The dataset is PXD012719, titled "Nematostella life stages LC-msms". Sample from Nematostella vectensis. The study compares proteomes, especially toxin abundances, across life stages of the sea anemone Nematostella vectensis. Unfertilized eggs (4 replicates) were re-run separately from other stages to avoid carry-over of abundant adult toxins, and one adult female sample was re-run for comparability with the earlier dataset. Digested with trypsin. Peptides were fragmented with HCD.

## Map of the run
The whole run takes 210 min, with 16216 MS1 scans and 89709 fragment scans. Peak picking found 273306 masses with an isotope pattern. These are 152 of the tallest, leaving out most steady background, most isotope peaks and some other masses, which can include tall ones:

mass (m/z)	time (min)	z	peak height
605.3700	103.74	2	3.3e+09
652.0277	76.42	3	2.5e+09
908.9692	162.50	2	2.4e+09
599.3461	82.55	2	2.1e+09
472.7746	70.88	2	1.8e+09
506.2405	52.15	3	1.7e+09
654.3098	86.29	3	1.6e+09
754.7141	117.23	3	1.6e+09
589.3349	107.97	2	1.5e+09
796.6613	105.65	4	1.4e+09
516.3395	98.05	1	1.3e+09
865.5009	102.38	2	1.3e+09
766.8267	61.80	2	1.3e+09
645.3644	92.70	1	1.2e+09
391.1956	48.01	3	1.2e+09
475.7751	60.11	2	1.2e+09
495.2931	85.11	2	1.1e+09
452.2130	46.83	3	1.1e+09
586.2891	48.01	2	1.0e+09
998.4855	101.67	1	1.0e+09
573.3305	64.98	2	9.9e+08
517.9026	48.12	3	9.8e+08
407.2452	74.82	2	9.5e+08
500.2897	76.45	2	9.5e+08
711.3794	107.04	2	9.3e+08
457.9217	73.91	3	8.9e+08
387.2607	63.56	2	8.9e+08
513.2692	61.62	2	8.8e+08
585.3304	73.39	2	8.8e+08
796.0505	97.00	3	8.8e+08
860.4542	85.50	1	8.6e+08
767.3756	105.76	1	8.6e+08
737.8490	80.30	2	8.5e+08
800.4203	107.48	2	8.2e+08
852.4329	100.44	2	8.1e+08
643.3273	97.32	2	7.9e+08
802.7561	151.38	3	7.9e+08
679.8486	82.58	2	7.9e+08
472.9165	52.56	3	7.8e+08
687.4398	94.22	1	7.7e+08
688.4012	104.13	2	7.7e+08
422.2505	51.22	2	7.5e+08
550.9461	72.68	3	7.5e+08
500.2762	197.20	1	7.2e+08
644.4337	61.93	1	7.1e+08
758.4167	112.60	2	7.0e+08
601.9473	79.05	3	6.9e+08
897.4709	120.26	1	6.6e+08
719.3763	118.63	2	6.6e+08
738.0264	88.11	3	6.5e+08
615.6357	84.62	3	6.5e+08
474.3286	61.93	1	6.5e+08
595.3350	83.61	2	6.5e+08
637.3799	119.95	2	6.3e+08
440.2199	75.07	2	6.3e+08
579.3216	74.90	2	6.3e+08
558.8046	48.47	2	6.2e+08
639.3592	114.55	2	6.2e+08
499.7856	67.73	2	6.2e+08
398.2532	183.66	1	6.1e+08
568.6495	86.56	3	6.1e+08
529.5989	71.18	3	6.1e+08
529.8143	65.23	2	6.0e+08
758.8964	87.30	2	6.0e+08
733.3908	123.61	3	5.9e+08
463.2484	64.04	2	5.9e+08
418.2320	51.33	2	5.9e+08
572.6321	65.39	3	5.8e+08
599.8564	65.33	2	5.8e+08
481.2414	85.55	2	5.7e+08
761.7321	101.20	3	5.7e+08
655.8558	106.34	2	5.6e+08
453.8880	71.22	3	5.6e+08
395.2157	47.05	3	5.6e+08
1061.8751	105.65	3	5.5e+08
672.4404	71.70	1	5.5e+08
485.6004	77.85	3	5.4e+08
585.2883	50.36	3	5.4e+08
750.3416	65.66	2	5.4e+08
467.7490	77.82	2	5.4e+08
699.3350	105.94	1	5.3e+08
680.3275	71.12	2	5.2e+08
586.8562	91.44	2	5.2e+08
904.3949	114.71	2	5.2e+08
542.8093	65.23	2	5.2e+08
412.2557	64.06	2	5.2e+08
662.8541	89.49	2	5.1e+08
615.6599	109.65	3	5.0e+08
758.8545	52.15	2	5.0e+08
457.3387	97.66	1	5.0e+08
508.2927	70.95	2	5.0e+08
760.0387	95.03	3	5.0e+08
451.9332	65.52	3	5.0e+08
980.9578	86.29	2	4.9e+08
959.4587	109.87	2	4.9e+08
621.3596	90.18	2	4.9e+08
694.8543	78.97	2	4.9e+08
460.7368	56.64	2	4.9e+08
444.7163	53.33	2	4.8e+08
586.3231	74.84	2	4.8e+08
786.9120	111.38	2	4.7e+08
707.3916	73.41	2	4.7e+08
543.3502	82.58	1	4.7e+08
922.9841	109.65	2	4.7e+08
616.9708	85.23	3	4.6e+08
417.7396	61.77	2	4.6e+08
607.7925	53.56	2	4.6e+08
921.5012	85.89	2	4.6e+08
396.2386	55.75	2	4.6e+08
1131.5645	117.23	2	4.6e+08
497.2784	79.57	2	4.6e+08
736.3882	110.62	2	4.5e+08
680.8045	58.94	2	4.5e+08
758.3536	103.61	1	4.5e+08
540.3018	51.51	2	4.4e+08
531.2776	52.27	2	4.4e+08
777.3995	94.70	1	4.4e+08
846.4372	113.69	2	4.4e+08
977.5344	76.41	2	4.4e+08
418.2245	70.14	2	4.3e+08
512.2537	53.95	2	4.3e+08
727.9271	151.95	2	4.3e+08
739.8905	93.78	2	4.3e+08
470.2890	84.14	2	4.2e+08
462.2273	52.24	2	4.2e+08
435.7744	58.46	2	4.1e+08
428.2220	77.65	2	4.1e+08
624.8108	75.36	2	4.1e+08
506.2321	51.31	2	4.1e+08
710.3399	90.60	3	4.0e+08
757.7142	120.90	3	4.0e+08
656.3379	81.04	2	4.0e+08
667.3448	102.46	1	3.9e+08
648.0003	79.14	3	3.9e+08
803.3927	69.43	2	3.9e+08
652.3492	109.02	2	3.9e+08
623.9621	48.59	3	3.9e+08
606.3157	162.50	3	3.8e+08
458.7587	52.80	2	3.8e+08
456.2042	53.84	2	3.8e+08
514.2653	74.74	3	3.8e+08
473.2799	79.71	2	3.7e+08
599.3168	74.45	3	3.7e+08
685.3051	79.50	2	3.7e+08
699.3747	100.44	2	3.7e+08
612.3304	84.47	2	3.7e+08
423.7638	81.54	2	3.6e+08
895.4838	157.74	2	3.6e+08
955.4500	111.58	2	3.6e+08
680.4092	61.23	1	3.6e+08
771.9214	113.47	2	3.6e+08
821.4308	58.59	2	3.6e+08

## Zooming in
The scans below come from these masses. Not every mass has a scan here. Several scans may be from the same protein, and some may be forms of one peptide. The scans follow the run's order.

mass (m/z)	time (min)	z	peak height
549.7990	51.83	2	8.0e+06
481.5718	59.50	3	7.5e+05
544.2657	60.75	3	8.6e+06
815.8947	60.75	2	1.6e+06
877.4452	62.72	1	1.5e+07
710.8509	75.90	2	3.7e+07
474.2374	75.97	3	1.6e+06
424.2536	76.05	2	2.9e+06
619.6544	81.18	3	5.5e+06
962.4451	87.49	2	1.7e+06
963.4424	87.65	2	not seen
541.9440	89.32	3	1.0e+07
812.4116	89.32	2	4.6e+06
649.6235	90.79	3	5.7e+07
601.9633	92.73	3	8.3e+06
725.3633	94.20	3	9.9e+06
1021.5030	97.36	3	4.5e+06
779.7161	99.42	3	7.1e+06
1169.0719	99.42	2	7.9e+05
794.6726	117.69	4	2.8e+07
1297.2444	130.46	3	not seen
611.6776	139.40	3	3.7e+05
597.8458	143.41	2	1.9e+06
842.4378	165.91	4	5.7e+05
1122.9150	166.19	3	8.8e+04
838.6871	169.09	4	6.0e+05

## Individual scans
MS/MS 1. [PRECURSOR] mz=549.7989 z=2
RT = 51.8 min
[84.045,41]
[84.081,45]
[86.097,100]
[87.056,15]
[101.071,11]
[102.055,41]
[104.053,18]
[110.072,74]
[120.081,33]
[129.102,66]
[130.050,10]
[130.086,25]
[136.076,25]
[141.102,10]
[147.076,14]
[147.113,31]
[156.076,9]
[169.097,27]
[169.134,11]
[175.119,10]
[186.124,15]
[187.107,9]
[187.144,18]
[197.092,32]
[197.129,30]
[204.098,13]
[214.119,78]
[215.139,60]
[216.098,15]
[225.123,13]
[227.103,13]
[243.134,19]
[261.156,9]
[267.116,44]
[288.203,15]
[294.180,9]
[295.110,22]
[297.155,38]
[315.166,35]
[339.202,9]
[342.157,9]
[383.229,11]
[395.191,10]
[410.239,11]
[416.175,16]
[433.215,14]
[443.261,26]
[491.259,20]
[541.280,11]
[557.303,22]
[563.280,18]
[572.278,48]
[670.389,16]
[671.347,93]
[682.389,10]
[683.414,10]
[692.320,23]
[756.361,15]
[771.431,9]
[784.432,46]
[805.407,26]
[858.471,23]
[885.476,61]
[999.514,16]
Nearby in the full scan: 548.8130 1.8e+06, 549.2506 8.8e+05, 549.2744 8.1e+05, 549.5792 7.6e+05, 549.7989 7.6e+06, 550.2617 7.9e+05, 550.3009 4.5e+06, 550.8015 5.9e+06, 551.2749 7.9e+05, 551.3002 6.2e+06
Candidate: VNTLVRPDGQ
Chance of being right: 99%
Close rivals: none
Source protein: Large ribosomal subunit protein uL23 N-terminal domain-containing protein (NEMVEDRAFT_v1g160446, A7RM97)
Fragment matches: Imm-Q-NH3 84.045; Imm-L/I 86.097; Imm-N 87.056; Imm-Q 101.071; y1-NH3 130.050; y1 147.076; a2 186.124; b2-NH3 197.092; y2 204.098; b2 214.119; b3-H2O 297.155; b3 315.166; b4-H2O 410.239; y4 416.175; y9-H2O²⁺ 491.259; prec-NH3²⁺ 541.280; y5 572.278; y6 671.347; b6 683.414; y7 784.432; y8 885.476; y9 999.514

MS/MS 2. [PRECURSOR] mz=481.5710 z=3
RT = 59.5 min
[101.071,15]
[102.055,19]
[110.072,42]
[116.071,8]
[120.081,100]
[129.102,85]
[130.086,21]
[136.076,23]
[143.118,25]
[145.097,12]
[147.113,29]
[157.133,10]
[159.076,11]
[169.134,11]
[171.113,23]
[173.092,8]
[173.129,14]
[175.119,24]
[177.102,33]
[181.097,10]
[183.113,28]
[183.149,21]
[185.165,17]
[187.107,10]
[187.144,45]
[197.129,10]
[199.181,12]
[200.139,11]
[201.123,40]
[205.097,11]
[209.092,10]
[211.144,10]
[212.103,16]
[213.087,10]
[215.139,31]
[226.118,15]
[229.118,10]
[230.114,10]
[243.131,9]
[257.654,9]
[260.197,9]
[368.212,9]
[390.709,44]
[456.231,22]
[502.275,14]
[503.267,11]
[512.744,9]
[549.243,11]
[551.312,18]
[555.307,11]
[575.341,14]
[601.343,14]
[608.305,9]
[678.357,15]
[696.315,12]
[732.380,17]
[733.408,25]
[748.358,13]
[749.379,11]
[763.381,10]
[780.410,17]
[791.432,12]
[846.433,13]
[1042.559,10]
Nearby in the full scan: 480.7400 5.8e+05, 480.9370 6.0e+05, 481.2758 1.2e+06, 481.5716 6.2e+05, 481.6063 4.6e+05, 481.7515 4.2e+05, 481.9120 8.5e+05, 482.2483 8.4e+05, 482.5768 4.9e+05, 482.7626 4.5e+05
Candidate: GFTLEDPQVHSGR
Chance of being right: 80%
Close rivals: none
Source protein: Histidine kinase/HSP90-like ATPase domain-containing protein (NEMVEDRAFT_v1g178640, A7RJ66), if the peptide is right
Fragment matches: Imm-Q 101.071; Imm-E 102.055; Imm-H 110.072; Imm-F 120.081; y1 175.119; a2 177.102; b2 205.097; y7²⁺ 390.709; y4 456.231; y9²⁺ 512.744; y7-NH3 763.381; y7 780.410

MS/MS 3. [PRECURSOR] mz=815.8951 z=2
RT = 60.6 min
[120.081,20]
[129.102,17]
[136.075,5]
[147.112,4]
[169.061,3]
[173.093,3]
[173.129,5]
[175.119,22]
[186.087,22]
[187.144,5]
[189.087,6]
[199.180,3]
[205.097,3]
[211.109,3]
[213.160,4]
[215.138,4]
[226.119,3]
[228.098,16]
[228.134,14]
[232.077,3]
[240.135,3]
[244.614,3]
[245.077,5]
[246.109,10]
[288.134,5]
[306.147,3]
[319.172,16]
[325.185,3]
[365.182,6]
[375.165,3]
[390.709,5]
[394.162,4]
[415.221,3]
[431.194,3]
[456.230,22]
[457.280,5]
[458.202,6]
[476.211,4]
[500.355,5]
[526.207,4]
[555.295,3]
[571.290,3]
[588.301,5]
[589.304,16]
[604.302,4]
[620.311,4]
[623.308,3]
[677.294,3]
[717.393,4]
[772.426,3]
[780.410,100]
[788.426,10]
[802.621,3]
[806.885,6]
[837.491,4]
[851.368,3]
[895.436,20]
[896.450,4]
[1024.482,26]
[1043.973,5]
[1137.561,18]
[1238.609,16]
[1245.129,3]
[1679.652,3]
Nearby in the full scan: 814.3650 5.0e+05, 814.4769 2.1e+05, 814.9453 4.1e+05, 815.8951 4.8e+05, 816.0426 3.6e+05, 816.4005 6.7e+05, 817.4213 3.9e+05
Candidate: TSGFTLEDPQVHSGR
Chance of being right: 99%
Close rivals: none
Source protein: Histidine kinase/HSP90-like ATPase domain-containing protein (NEMVEDRAFT_v1g178640, A7RJ66)
Fragment matches: Imm-F 120.081; y1 175.119; internal TL-CO 187.144; b2 189.087; internal GF 205.097; internal TL 215.138; internal PQ 226.119; b3-H2O 228.098; internal QV 228.134; internal ED 245.077; b3 246.109; internal GFT-H2O 288.134; internal GFT 306.147; y3 319.172; internal PQV 325.185; b4-H2O 375.165; y7²⁺ 390.709; y4 456.230; b5-H2O 476.211; y5 555.295; b6-H2O 589.304; y7 780.410; prec-H2O²⁺ 806.885; b8 851.368; y8 895.436; y9 1024.482; y10 1137.561; y11 1238.609

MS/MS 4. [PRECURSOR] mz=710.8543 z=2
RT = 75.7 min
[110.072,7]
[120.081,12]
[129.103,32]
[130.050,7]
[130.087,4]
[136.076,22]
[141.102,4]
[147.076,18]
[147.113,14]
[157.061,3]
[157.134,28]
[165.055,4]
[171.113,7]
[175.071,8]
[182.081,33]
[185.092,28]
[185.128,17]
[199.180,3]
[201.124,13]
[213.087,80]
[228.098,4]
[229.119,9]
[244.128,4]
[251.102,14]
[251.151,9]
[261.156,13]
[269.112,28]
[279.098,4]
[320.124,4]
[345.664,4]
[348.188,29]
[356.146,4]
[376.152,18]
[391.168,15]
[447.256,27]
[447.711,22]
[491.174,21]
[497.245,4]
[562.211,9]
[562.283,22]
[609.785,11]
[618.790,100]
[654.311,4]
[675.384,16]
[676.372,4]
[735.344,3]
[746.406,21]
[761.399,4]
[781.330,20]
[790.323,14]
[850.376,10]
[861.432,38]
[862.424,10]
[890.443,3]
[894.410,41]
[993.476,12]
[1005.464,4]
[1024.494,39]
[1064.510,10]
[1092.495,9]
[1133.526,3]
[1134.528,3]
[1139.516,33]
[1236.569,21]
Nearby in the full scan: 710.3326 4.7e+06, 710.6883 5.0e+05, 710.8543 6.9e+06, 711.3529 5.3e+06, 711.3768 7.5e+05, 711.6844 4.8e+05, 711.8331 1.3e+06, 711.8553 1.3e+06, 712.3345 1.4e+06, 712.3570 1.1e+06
Candidate: LAPDYDALDVSNK
Chance of being right: 99%
Close rivals: none
Source protein: Large ribosomal subunit protein uL23 N-terminal domain-containing protein (NEMVEDRAFT_v1g160446, A7RM97)
Fragment matches: y1-H2O 129.103; y1-NH3 130.087; Imm-Y 136.076; y1 147.113; a2 157.134; internal PD-CO 185.092; b2 185.128; internal LD-CO 201.124; internal PD 213.087; internal LD 229.119; y2-NH3 244.128; internal DY-CO 251.102; y2 261.156; internal DY 279.098; y3 348.188; internal PDY 376.152; y4 447.256; internal PDYD 491.174; internal PDYDA 562.211; y5 562.283; y11-H2O²⁺ 609.785; y11²⁺ 618.790; y12²⁺ 654.311; y7 746.406; y8 861.432; y9 1024.494; y10 1139.516; y11 1236.569

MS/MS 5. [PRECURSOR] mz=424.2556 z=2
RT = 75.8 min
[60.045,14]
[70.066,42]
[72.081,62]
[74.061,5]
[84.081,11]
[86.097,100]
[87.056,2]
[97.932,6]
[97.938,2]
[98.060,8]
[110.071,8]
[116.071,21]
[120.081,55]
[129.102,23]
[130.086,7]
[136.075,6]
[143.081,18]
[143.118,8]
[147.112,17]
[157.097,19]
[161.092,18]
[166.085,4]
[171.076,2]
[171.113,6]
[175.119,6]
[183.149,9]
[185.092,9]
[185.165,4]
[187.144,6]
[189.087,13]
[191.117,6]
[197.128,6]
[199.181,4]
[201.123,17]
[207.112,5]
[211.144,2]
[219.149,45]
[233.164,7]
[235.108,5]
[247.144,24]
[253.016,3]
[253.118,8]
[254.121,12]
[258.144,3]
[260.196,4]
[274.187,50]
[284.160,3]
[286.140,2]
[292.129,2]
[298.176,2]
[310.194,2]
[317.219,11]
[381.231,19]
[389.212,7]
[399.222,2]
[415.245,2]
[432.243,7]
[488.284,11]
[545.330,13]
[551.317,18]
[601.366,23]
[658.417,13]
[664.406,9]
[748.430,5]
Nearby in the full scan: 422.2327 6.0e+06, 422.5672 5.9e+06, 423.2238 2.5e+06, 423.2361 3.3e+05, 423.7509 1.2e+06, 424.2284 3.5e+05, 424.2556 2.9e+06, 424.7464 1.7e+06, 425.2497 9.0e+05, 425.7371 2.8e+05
Candidate: VFIVDVR
Chance of being right: 95%
Close rivals: none
Source protein: Large ribosomal subunit protein uL23 N-terminal domain-containing protein (NEMVEDRAFT_v1g160446, A7RM97)
Fragment matches: Imm-V 72.081; Imm-L/I 86.097; Imm-F 120.081; y1 175.119; a2 219.149; b2 247.144; y2 274.187; y3 389.212; prec-H2O²⁺ 415.245; y4 488.284; y5 601.366; y6 748.430

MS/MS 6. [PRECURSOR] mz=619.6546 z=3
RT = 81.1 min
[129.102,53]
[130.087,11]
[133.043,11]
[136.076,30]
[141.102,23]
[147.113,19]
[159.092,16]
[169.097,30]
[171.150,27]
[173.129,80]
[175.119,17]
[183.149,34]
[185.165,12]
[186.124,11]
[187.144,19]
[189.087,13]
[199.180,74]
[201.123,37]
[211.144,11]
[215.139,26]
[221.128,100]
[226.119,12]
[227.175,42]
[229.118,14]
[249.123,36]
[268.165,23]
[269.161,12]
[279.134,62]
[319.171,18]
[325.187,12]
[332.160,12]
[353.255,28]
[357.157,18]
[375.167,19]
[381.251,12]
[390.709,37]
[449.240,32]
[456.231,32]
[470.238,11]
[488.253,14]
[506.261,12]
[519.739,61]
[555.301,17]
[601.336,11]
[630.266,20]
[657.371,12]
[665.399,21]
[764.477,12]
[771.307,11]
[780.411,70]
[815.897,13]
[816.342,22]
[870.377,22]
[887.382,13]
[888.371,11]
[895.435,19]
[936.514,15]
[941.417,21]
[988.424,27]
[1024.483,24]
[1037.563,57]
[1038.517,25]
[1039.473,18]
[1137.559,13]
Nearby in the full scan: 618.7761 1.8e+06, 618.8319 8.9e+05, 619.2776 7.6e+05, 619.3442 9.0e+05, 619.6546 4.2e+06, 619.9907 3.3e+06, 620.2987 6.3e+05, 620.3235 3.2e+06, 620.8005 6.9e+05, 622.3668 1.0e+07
Relative to scan 3, this peptide measures about 226.17 Da heavier. Recurring here: that scan's y3, y4, y5, y7, y7²⁺, y8, y9 and y10.
Candidate: LLTSGFTLEDPQVHSGR
Chance of being right: 99%
Close rivals: none
Source protein: Histidine kinase/HSP90-like ATPase domain-containing protein (NEMVEDRAFT_v1g178640, A7RJ66)
Fragment matches: y1 175.119; a2 199.180; b2 227.175; y3 319.171; internal PQV 325.187; y7²⁺ 390.709; y4 456.231; y5 555.301; b6-H2O 601.336; y7 780.411; y15²⁺ 815.897; y8 895.435; y9 1024.483; y10 1137.559

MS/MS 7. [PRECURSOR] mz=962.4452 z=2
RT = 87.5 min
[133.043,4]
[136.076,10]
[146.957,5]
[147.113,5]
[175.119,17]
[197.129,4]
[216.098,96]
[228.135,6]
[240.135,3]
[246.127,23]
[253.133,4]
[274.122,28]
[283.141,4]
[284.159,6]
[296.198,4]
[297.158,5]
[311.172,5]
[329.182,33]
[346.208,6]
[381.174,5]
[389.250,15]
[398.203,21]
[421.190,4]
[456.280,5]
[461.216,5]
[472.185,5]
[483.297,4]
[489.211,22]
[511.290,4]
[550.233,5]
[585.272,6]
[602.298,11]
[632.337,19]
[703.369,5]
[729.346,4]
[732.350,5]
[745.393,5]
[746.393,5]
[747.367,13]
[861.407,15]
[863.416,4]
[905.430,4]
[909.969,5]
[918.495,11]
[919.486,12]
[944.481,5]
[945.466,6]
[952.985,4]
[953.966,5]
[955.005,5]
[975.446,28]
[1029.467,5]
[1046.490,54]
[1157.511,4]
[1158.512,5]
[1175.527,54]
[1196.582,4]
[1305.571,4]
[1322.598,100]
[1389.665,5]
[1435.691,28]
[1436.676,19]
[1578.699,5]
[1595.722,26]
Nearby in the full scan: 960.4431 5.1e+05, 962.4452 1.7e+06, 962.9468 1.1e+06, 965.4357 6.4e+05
Candidate: TNIC[Carbamidomethyl]IFEANNDNETLR
Chance of being right: 99%
Close rivals: none
Source protein: W2 domain-containing protein (NEMVEDRAFT_v1g241916, A7S047)
Fragment matches: Imm-C(cam) 133.043; y1 175.119; b2 216.098; internal NI 228.135; internal IC[Carbamidomethyl]-CO 246.127; internal IC[Carbamidomethyl] 274.122; b3-H2O 311.172; b3 329.182; y3 389.250; internal C[Carbamidomethyl]IF 421.190; a4 461.216; b4-NH3 472.185; b4 489.211; internal C[Carbamidomethyl]IFE 550.233; b5-NH3 585.272; b5 602.298; y5 632.337; y6-H2O 729.346; y6 747.367; y7 861.407; y8 975.446; y9-NH3 1029.467; y9 1046.490; y10-H2O 1157.511; y10-NH3 1158.512; y10 1175.527; y11-NH3 1305.571; y11 1322.598; y12 1435.691; y13-NH3 1578.699; y13 1595.722

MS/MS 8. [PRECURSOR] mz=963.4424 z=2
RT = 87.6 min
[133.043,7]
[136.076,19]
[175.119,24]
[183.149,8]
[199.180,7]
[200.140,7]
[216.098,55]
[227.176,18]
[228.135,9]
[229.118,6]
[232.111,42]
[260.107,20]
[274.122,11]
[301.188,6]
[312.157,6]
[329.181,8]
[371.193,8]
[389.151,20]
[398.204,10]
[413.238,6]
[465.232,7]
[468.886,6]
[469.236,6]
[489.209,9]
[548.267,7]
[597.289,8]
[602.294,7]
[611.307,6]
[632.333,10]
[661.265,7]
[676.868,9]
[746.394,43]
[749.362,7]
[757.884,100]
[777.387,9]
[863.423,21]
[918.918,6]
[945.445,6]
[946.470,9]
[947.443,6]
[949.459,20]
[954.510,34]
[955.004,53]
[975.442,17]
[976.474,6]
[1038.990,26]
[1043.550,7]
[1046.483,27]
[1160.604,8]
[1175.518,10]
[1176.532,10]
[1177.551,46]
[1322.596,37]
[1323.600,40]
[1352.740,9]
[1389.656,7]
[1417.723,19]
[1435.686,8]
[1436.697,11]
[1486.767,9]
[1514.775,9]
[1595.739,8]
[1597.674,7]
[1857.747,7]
Candidate: TNIC[Carbamidomethyl]IFEANNDNETLR at M+2
Chance of being right: 90%
Close rivals: none
Source protein: W2 domain-containing protein (NEMVEDRAFT_v1g241916, A7S047)
Fragment matches: Imm-C(cam) 133.043; y1 175.119; b2 216.098; a3 301.188; b3-NH3 312.157; b3 329.181; b4 489.209; b5 602.294; y5 632.333; b6 749.362; b8 949.459; y8 975.442; y9 1046.483; y10 1175.518; b10 1177.551; y11 1322.596; y11 13C 1323.600; y12 1435.686; y12 13C 1436.697; y13 1595.739

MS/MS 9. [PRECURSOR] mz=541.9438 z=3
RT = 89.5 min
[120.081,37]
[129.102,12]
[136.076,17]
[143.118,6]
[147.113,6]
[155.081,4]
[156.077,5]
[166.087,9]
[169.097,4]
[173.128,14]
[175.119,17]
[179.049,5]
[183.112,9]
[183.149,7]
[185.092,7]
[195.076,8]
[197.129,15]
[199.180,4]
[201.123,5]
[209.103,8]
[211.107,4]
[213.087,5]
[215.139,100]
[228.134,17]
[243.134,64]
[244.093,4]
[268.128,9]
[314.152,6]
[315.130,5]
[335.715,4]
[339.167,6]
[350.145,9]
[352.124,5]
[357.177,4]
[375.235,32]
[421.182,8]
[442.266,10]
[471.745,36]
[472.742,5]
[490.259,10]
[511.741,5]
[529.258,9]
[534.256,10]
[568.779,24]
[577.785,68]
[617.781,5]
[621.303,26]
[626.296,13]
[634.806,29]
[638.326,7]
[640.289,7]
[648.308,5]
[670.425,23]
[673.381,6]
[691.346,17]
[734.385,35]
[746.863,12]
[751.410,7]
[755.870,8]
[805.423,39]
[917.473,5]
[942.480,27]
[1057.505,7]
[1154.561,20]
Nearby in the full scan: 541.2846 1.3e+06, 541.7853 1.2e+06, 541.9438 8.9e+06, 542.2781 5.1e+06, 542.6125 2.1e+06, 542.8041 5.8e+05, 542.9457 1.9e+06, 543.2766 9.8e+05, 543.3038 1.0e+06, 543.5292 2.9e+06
Candidate: LEINPDHAIMDSLR
Chance of being right: 99%
Close rivals: none
Source protein: Histidine kinase/HSP90-like ATPase domain-containing protein (NEMVEDRAFT_v1g178640, A7RJ66)
Fragment matches: internal SL-CO 173.128; y1 175.119; internal SL-H2O 183.112; internal PD-CO 185.092; internal SL 201.123; internal HA 209.103; internal PD 213.087; a2 215.139; internal IN 228.134; b2 243.134; internal EIN-H2O 339.167; internal PDH 350.145; internal EIN 357.177; y3 375.235; internal PDHA 421.182; y8²⁺ 471.745; y4 490.259; y9²⁺ 529.258; y10-H2O²⁺ 568.779; y10²⁺ 577.785; y5 621.303; y11-NH3²⁺ 626.296; y11²⁺ 634.806; y12²⁺ 691.346; y6 734.385; y13-H2O²⁺ 746.863; y13²⁺ 755.870; y7 805.423; y8 942.480; y9 1057.505; y10 1154.561

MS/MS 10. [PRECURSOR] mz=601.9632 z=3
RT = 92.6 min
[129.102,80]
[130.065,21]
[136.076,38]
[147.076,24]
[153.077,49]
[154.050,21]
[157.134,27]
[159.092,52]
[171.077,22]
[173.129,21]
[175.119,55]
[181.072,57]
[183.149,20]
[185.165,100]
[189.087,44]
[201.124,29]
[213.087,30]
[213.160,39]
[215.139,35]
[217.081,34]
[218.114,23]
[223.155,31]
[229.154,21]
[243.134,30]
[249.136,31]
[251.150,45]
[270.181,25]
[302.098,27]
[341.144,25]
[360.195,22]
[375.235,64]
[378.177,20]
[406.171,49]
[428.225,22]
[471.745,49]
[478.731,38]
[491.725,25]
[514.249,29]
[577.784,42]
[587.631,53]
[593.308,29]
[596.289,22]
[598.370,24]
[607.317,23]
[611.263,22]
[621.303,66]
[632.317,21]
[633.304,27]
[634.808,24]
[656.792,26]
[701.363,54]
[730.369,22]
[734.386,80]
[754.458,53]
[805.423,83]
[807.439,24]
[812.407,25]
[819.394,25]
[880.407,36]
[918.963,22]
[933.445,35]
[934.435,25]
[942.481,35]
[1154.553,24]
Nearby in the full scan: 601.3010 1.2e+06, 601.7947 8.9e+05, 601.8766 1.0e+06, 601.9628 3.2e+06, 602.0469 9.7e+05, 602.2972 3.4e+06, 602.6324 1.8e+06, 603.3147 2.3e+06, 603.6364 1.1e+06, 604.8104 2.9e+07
Against scan 9, this peptide measures about 180.06 Da heavier. Shared peaks include that scan's y5, y6, y7, y8, y8²⁺, y10, y10²⁺ and y11²⁺.
Candidate: [Carbamyl]-HLEINPDHAIMDSLR
Chance of being right: 90%
Close rivals: none
Source protein: Histidine kinase/HSP90-like ATPase domain-containing protein (NEMVEDRAFT_v1g178640, A7RJ66)
Fragment matches: a1 153.077; y1 175.119; b1 181.072; y3 375.235; y8²⁺ 471.745; b8-NH3²⁺ 491.725; y10²⁺ 577.784; prec-NH3³⁺ 596.289; y5 621.303; b5-H2O 632.317; b5-NH3 633.304; y11²⁺ 634.808; y6 734.386; y7 805.423; y14²⁺ 812.407; y8 942.481; y10 1154.553

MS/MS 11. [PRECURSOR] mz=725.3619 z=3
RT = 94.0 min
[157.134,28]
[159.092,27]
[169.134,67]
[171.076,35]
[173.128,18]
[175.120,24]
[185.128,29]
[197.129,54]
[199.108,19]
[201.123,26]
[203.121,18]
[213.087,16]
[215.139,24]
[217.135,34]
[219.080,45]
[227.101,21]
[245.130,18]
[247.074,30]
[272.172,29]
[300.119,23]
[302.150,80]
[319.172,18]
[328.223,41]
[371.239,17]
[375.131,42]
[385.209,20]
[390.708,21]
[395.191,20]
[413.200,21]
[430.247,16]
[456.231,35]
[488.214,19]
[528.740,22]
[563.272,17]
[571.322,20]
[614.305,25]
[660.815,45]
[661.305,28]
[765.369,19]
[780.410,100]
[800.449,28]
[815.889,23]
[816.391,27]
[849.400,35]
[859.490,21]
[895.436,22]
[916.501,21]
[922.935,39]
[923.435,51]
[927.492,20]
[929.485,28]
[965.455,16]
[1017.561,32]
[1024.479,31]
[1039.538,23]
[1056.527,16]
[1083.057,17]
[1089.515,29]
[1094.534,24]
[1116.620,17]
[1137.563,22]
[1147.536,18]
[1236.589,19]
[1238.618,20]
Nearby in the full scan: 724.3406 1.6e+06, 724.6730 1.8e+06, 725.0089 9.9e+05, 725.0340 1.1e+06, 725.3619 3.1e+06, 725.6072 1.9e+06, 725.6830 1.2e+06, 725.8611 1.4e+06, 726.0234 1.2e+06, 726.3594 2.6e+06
Against scan 6, this peptide measures about 317.12 Da heavier. Recurring here: that scan's y3, y4, y7, y7²⁺, y8, y9, y10 and y15²⁺.
Candidate: ETSLLTSGFTLEDPQVHSGR
Chance of being right: 99%
Close rivals: none
Source protein: Histidine kinase/HSP90-like ATPase domain-containing protein (NEMVEDRAFT_v1g178640, A7RJ66)
Fragment matches: y1 175.120; b2-H2O 213.087; b3-H2O 300.119; y3 319.172; internal LLT 328.223; y7²⁺ 390.708; b4-H2O 413.200; y4 456.231; y14²⁺ 765.369; y7 780.410; y15²⁺ 815.889; y15²⁺ 13C 816.391; y8 895.436; y9 1024.479; y10 1137.563; y11 1238.618

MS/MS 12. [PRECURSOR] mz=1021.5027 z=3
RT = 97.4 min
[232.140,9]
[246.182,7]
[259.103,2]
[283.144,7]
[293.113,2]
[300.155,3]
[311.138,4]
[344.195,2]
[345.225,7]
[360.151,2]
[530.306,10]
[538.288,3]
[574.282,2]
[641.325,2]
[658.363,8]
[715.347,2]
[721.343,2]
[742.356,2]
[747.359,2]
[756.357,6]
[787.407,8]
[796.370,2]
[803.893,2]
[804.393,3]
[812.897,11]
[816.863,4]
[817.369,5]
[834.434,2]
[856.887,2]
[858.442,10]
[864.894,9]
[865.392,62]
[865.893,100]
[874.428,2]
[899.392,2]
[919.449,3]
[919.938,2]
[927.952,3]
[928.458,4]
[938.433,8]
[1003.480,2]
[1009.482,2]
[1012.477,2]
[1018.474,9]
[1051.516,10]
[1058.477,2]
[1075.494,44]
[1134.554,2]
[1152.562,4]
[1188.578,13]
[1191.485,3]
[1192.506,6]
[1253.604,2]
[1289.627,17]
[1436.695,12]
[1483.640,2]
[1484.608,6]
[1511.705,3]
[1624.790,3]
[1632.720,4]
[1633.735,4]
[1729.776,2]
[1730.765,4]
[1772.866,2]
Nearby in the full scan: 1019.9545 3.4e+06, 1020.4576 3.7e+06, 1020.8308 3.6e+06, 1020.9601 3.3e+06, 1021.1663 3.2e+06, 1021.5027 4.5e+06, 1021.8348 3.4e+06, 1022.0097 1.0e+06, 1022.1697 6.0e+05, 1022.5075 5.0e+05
Candidate: not identified

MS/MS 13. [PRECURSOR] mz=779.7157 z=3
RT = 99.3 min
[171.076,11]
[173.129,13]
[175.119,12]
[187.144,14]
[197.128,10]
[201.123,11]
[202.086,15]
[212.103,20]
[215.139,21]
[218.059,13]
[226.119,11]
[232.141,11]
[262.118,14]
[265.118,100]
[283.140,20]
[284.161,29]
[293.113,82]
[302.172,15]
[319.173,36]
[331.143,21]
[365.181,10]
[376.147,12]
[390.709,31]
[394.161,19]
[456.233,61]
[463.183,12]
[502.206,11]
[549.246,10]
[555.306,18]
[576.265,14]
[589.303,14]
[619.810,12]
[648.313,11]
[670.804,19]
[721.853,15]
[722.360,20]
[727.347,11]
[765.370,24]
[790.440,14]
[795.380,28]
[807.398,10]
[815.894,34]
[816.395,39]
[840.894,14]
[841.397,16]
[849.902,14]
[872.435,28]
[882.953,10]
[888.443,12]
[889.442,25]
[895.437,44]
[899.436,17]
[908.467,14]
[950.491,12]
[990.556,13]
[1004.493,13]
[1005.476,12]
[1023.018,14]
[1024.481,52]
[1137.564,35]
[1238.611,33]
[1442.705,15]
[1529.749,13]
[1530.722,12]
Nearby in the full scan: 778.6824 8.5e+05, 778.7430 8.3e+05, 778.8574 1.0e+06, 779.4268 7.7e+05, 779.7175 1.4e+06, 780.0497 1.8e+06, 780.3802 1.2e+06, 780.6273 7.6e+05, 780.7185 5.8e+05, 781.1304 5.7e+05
Relative to scan 11, this peptide measures about 163.06 Da heavier. The peaks in common include scan 11's y3, y4, y7²⁺, y9, y10, y11, y14²⁺ and y15²⁺.
Candidate: YETSLLTSGFTLEDPQVHSGR
Chance of being right: 99%
Close rivals: none
Source protein: Histidine kinase/HSP90-like ATPase domain-containing protein (NEMVEDRAFT_v1g178640, A7RJ66)
Fragment matches: internal SL-CO 173.129; y1 175.119; internal LT-CO 187.144; internal LT-H2O 197.128; internal SL 201.123; internal LT 215.139; internal PQ 226.119; y2 232.141; a2 265.118; internal TSL-H2O 284.161; b2 293.113; internal TSL 302.172; y3 319.173; b3-H2O 376.147; y7²⁺ 390.709; b3 394.161; y4 456.233; b4-H2O 463.183; b5-H2O 576.265; y11²⁺ 619.810; y13²⁺ 721.853; y13²⁺ 13C 722.360; y14²⁺ 765.370; y15²⁺ 815.894; y15²⁺ 13C 816.395; y16²⁺ 872.435; b8 895.437; y19²⁺ 1023.018; y9 1024.481; y10 1137.564; y11 1238.611; b13 1442.705

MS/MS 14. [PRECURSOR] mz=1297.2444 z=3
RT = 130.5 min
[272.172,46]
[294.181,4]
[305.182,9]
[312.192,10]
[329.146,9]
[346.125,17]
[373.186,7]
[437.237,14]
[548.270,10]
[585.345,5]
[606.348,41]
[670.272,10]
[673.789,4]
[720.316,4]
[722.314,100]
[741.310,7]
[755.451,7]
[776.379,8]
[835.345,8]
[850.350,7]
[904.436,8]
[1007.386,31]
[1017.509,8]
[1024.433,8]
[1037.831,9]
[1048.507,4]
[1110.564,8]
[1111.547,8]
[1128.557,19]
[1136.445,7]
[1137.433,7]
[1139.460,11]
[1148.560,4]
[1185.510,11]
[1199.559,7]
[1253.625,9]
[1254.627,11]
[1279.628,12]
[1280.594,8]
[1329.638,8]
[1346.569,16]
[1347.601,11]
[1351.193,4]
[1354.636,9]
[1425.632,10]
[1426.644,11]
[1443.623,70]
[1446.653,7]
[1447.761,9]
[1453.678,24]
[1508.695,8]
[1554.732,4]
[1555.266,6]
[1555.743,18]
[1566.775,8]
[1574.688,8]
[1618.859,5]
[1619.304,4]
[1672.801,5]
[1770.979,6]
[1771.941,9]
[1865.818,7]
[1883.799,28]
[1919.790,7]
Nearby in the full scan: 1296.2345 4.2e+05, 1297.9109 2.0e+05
Candidate: MIGLGLGIDEEPEAEGADAVTEDMPPLEGDDANDDASK at M+3
Chance of being right: 90%
Close rivals: none
Source protein: Histidine kinase/HSP90-like ATPase domain-containing protein (NEMVEDRAFT_v1g178640, A7RJ66)
Fragment matches: y3 305.182; internal AEGA 329.146; internal TED 346.125; internal PPLE 437.237; b6 585.345; y13²⁺ 673.789; y7 720.316; y14²⁺ 722.314; b8 755.451; y8 835.345; y10 1007.386; b11-H2O 1110.564; b11 1128.557; y11 1136.445; y13 1346.569; b13 1354.636; y14-H2O 1425.632; y14-H2O 13C 1426.644; y14 1443.623; b15 1554.732; b15 13C 1555.743; y15 1574.688; y18 1919.790

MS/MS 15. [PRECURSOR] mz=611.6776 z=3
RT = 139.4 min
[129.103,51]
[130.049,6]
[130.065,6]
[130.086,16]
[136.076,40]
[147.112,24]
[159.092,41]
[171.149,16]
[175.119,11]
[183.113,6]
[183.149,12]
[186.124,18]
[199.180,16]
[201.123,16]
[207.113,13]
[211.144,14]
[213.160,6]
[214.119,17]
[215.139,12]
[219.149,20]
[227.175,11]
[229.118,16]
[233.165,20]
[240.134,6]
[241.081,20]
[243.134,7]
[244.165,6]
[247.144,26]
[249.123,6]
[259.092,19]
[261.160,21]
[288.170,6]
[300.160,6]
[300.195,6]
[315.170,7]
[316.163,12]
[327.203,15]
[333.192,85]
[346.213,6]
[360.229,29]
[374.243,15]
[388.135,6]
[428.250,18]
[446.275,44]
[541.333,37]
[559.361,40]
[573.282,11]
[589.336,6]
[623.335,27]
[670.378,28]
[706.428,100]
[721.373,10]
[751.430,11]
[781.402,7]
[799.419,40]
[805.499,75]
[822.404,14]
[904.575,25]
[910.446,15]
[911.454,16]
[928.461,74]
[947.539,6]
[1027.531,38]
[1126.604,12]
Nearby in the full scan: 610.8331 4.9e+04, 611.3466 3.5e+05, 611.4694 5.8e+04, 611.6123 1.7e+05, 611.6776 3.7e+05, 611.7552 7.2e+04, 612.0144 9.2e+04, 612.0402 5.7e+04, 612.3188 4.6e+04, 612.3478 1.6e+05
Candidate: KADLLEEEVVFLIWK at M+1
Chance of being right: 99%
Close rivals: none
Source protein: W2 domain-containing protein (NEMVEDRAFT_v1g241916, A7S047)
Fragment matches: y1-H2O 129.103; y1-NH3 130.086; y1 147.112; Imm-W 159.092; b2-NH3 183.113; internal LL-CO 199.180; internal DL-CO 201.123; internal LE-CO 215.139; internal VF-CO 219.149; internal LL 227.175; internal DL 229.118; internal FL-CO 233.165; internal EE-H2O 241.081; internal LE 243.134; internal VF 247.144; internal EE 259.092; internal FL 261.160; b3 315.170; y2-NH3 316.163; y2 333.192; internal VVF 346.213; internal VFL 360.229; internal FLI 374.243; internal EEE 388.135; b4 428.250; y3 446.275; b5 541.333; y4 559.361; b6 670.378; y5 706.428; b7-H2O 781.402; b7 799.419; y6 805.499; b8-H2O 910.446; b8-H2O 13C 911.454; b8 928.461; b9 1027.531; b10 1126.604

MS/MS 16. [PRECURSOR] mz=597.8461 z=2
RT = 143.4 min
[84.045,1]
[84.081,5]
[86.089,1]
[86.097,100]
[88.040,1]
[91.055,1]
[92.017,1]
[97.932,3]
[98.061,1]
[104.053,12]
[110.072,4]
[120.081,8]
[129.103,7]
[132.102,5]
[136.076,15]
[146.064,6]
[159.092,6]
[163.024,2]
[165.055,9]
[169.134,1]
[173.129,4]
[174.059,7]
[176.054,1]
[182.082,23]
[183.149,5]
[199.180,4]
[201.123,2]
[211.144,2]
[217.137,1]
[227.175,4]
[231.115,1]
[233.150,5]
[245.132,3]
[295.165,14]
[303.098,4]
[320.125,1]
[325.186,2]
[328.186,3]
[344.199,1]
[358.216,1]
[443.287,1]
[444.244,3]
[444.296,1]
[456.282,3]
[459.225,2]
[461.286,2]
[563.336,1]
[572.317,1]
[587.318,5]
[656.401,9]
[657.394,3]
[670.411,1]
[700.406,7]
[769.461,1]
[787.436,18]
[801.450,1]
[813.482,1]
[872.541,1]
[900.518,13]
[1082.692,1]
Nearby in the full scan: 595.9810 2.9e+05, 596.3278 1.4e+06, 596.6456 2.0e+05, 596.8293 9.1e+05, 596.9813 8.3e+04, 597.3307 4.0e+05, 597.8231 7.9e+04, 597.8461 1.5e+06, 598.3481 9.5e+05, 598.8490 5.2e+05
Candidate: SLKDLVMLLY
Chance of being right: 99%
Close rivals: none
Source protein: Histidine kinase/HSP90-like ATPase domain-containing protein (NEMVEDRAFT_v1g178640, A7RJ66)
Fragment matches: Imm-K-NH3 84.081; Imm-L/I 86.097; Imm-D 88.040; Imm-M 104.053; Imm-Y 136.076; a2 173.129; y1 182.082; internal LL-CO 199.180; b2 201.123; internal ML-CO 217.137; internal LL 227.175; internal VM 231.115; internal ML 245.132; y2 295.165; internal DLV 328.186; internal LVM 344.199; internal MLL 358.216; b4 444.244; internal KDLV 456.282; internal DLVM 459.225; b6 656.401; b7 787.436; b8 900.518

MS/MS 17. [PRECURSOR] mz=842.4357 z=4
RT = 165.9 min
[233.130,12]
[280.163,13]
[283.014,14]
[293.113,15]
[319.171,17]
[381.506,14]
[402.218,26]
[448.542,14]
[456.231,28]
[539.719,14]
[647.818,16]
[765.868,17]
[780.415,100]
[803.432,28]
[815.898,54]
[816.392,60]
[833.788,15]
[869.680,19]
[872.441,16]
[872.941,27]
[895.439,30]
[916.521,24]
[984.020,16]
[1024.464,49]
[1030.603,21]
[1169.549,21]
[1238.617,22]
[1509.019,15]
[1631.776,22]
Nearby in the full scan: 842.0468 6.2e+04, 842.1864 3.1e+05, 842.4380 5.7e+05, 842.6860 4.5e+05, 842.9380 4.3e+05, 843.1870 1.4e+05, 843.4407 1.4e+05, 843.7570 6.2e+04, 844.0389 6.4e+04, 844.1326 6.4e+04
Candidate: SLKDLVM[Oxidation]LLYETSLLTSGFTLEDPQVHSGR at M+1
Chance of being right: 75%
Close rivals: none
Source protein: Histidine kinase/HSP90-like ATPase domain-containing protein (NEMVEDRAFT_v1g178640, A7RJ66), if the peptide is right
Fragment matches: internal YE 293.113; y3 319.171; b7²⁺ 402.218; y4 456.231; y7 780.415; b7 803.432; y15²⁺ 815.898; y15²⁺ 13C 816.392; y16²⁺ 872.441; y16²⁺ 13C 872.941; y8 895.439; b8 916.521; y9 1024.464; y11 1238.617

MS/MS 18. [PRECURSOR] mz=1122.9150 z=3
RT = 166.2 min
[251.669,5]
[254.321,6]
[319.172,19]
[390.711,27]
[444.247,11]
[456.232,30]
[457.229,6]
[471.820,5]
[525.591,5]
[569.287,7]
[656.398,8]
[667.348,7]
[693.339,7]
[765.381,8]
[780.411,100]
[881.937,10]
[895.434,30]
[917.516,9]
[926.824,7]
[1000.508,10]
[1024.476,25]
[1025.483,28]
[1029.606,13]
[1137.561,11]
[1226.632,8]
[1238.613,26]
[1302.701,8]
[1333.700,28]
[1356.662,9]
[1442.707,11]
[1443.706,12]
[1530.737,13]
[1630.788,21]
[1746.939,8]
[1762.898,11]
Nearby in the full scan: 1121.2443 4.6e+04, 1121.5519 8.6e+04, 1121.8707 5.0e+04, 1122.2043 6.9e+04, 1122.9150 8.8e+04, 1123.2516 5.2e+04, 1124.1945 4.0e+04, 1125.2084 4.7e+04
Candidate: SLKDLVM[Oxidation]LLYETSLLTSGFTLEDPQVHSGR at M+1
Chance of being right: 90%
Close rivals: none
Source protein: Histidine kinase/HSP90-like ATPase domain-containing protein (NEMVEDRAFT_v1g178640, A7RJ66)
Fragment matches: y3 319.172; y7²⁺ 390.711; b4 444.247; y4 456.232; y10²⁺ 569.287; b6 656.398; y12²⁺ 693.339; y14²⁺ 765.381; y7 780.411; y8 895.434; y9 1024.476; y9 13C 1025.483; b9 1029.606; y10 1137.561; y11 1238.613; b24-NH3²⁺ 1333.700; y13 1442.707; y13 13C 1443.706; y15 1630.788

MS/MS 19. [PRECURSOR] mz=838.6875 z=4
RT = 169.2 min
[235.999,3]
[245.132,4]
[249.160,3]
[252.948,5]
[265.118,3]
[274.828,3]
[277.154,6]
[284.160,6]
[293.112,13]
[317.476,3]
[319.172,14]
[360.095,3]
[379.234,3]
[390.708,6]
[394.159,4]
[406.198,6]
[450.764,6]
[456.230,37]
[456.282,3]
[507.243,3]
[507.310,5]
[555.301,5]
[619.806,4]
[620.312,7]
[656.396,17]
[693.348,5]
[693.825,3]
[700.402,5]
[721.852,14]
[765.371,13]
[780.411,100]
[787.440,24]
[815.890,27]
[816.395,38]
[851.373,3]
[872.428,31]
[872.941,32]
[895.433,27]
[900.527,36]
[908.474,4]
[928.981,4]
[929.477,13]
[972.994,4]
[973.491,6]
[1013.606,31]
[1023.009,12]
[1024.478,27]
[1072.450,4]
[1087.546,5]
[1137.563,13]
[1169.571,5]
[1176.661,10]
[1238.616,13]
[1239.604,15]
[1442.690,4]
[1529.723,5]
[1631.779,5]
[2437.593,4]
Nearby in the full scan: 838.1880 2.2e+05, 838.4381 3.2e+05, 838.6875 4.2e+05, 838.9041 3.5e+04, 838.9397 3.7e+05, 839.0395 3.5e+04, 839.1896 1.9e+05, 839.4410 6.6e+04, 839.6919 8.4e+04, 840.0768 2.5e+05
Candidate: SLKDLVMLLYETSLLTSGFTLEDPQVHSGR at M+2
Chance of being right: 99%
Close rivals: none
Source protein: Histidine kinase/HSP90-like ATPase domain-containing protein (NEMVEDRAFT_v1g178640, A7RJ66)
Fragment matches: internal ML 245.132; internal LY-CO 249.160; internal YE-CO 265.118; internal LY 277.154; internal YE 293.112; y3 319.172; y7²⁺ 390.708; internal YET 394.159; internal LYE 406.198; b8²⁺ 450.764; y4 456.230; internal KDLV 456.282; internal LYET 507.243; b9²⁺ 507.310; y5 555.301; y11²⁺ 619.806; y11²⁺ 13C 620.312; b6 656.396; y12²⁺ 693.348; y13²⁺ 721.852; y14²⁺ 765.371; y7 780.411; b7 787.440; y15²⁺ 815.890; y15²⁺ 13C 816.395; y16²⁺ 872.428; y8 895.433; b8 900.527; y17²⁺ 928.981; y17²⁺ 13C 929.477; b9 1013.606; y19²⁺ 1023.009; y9 1024.478; y20²⁺ 1087.546; y10 1137.563; b10 1176.661; y11 1238.616; y13 1442.690; y14 1529.723

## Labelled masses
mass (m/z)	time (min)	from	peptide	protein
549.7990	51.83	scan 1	VNTLVRPDGQ	Large ribosomal subunit protein uL23 N-terminal domain-containing protein (A7RM97)
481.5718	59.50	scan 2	GFTLEDPQVHSGR (uncertain)	Histidine kinase/HSP90-like ATPase domain-containing protein (A7RJ66), if the peptide is right
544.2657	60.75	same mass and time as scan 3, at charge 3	TSGFTLEDPQVHSGR	Histidine kinase/HSP90-like ATPase domain-containing protein (A7RJ66)
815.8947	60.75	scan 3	TSGFTLEDPQVHSGR	Histidine kinase/HSP90-like ATPase domain-containing protein (A7RJ66)
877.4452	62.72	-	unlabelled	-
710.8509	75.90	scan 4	LAPDYDALDVSNK	Large ribosomal subunit protein uL23 N-terminal domain-containing protein (A7RM97)
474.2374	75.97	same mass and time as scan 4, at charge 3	LAPDYDALDVSNK	Large ribosomal subunit protein uL23 N-terminal domain-containing protein (A7RM97)
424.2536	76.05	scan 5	VFIVDVR	Large ribosomal subunit protein uL23 N-terminal domain-containing protein (A7RM97)
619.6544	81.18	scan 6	LLTSGFTLEDPQVHSGR	Histidine kinase/HSP90-like ATPase domain-containing protein (A7RJ66)
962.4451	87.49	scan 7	TNIC[Carbamidomethyl]IFEANNDNETLR	W2 domain-containing protein (A7S047)
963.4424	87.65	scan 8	TNIC[Carbamidomethyl]IFEANNDNETLR at M+2	W2 domain-containing protein (A7S047)
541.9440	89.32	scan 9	LEINPDHAIMDSLR	Histidine kinase/HSP90-like ATPase domain-containing protein (A7RJ66)
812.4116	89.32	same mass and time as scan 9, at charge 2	LEINPDHAIMDSLR	Histidine kinase/HSP90-like ATPase domain-containing protein (A7RJ66)
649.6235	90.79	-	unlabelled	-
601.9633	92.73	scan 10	[Carbamyl]-HLEINPDHAIMDSLR	Histidine kinase/HSP90-like ATPase domain-containing protein (A7RJ66)
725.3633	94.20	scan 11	ETSLLTSGFTLEDPQVHSGR	Histidine kinase/HSP90-like ATPase domain-containing protein (A7RJ66)
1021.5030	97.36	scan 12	unlabelled	-
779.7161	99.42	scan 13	YETSLLTSGFTLEDPQVHSGR	Histidine kinase/HSP90-like ATPase domain-containing protein (A7RJ66)
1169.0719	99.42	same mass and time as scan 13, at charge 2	YETSLLTSGFTLEDPQVHSGR	Histidine kinase/HSP90-like ATPase domain-containing protein (A7RJ66)
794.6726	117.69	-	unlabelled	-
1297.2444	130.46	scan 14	MIGLGLGIDEEPEAEGADAVTEDMPPLEGDDANDDASK at M+3	Histidine kinase/HSP90-like ATPase domain-containing protein (A7RJ66)
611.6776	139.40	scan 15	KADLLEEEVVFLIWK at M+1	W2 domain-containing protein (A7S047)
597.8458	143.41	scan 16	SLKDLVMLLY	Histidine kinase/HSP90-like ATPase domain-containing protein (A7RJ66)
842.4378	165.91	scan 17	SLKDLVM[Oxidation]LLYETSLLTSGFTLEDPQVHSGR at M+1 (uncertain)	Histidine kinase/HSP90-like ATPase domain-containing protein (A7RJ66), if the peptide is right
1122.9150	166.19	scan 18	SLKDLVM[Oxidation]LLYETSLLTSGFTLEDPQVHSGR at M+1	Histidine kinase/HSP90-like ATPase domain-containing protein (A7RJ66)
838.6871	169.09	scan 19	SLKDLVMLLYETSLLTSGFTLEDPQVHSGR at M+2	Histidine kinase/HSP90-like ATPase domain-containing protein (A7RJ66)

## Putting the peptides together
- Scans 1, 4 and 5: 3 peptides of Large ribosomal subunit protein uL23 N-terminal domain-containing protein (NEMVEDRAFT_v1g160446, A7RM97). These scans cover residues 95-101, 122-131 and 138-150 of its 154 residues.
- Scans 3, 6, 9, 10, 11, 13, 14, 16, 18 and 19: 9 peptides of Histidine kinase/HSP90-like ATPase domain-containing protein (NEMVEDRAFT_v1g178640, A7RJ66). These scans cover residues 627-641, 652-681 and 685-722 of its 727 residues. Scans 2 and 17 may belong here too.
- Scans 7, 8 and 15: 2 peptides of W2 domain-containing protein (NEMVEDRAFT_v1g241916, A7S047). These scans cover residues 100-115 and 291-305 of its 428 residues.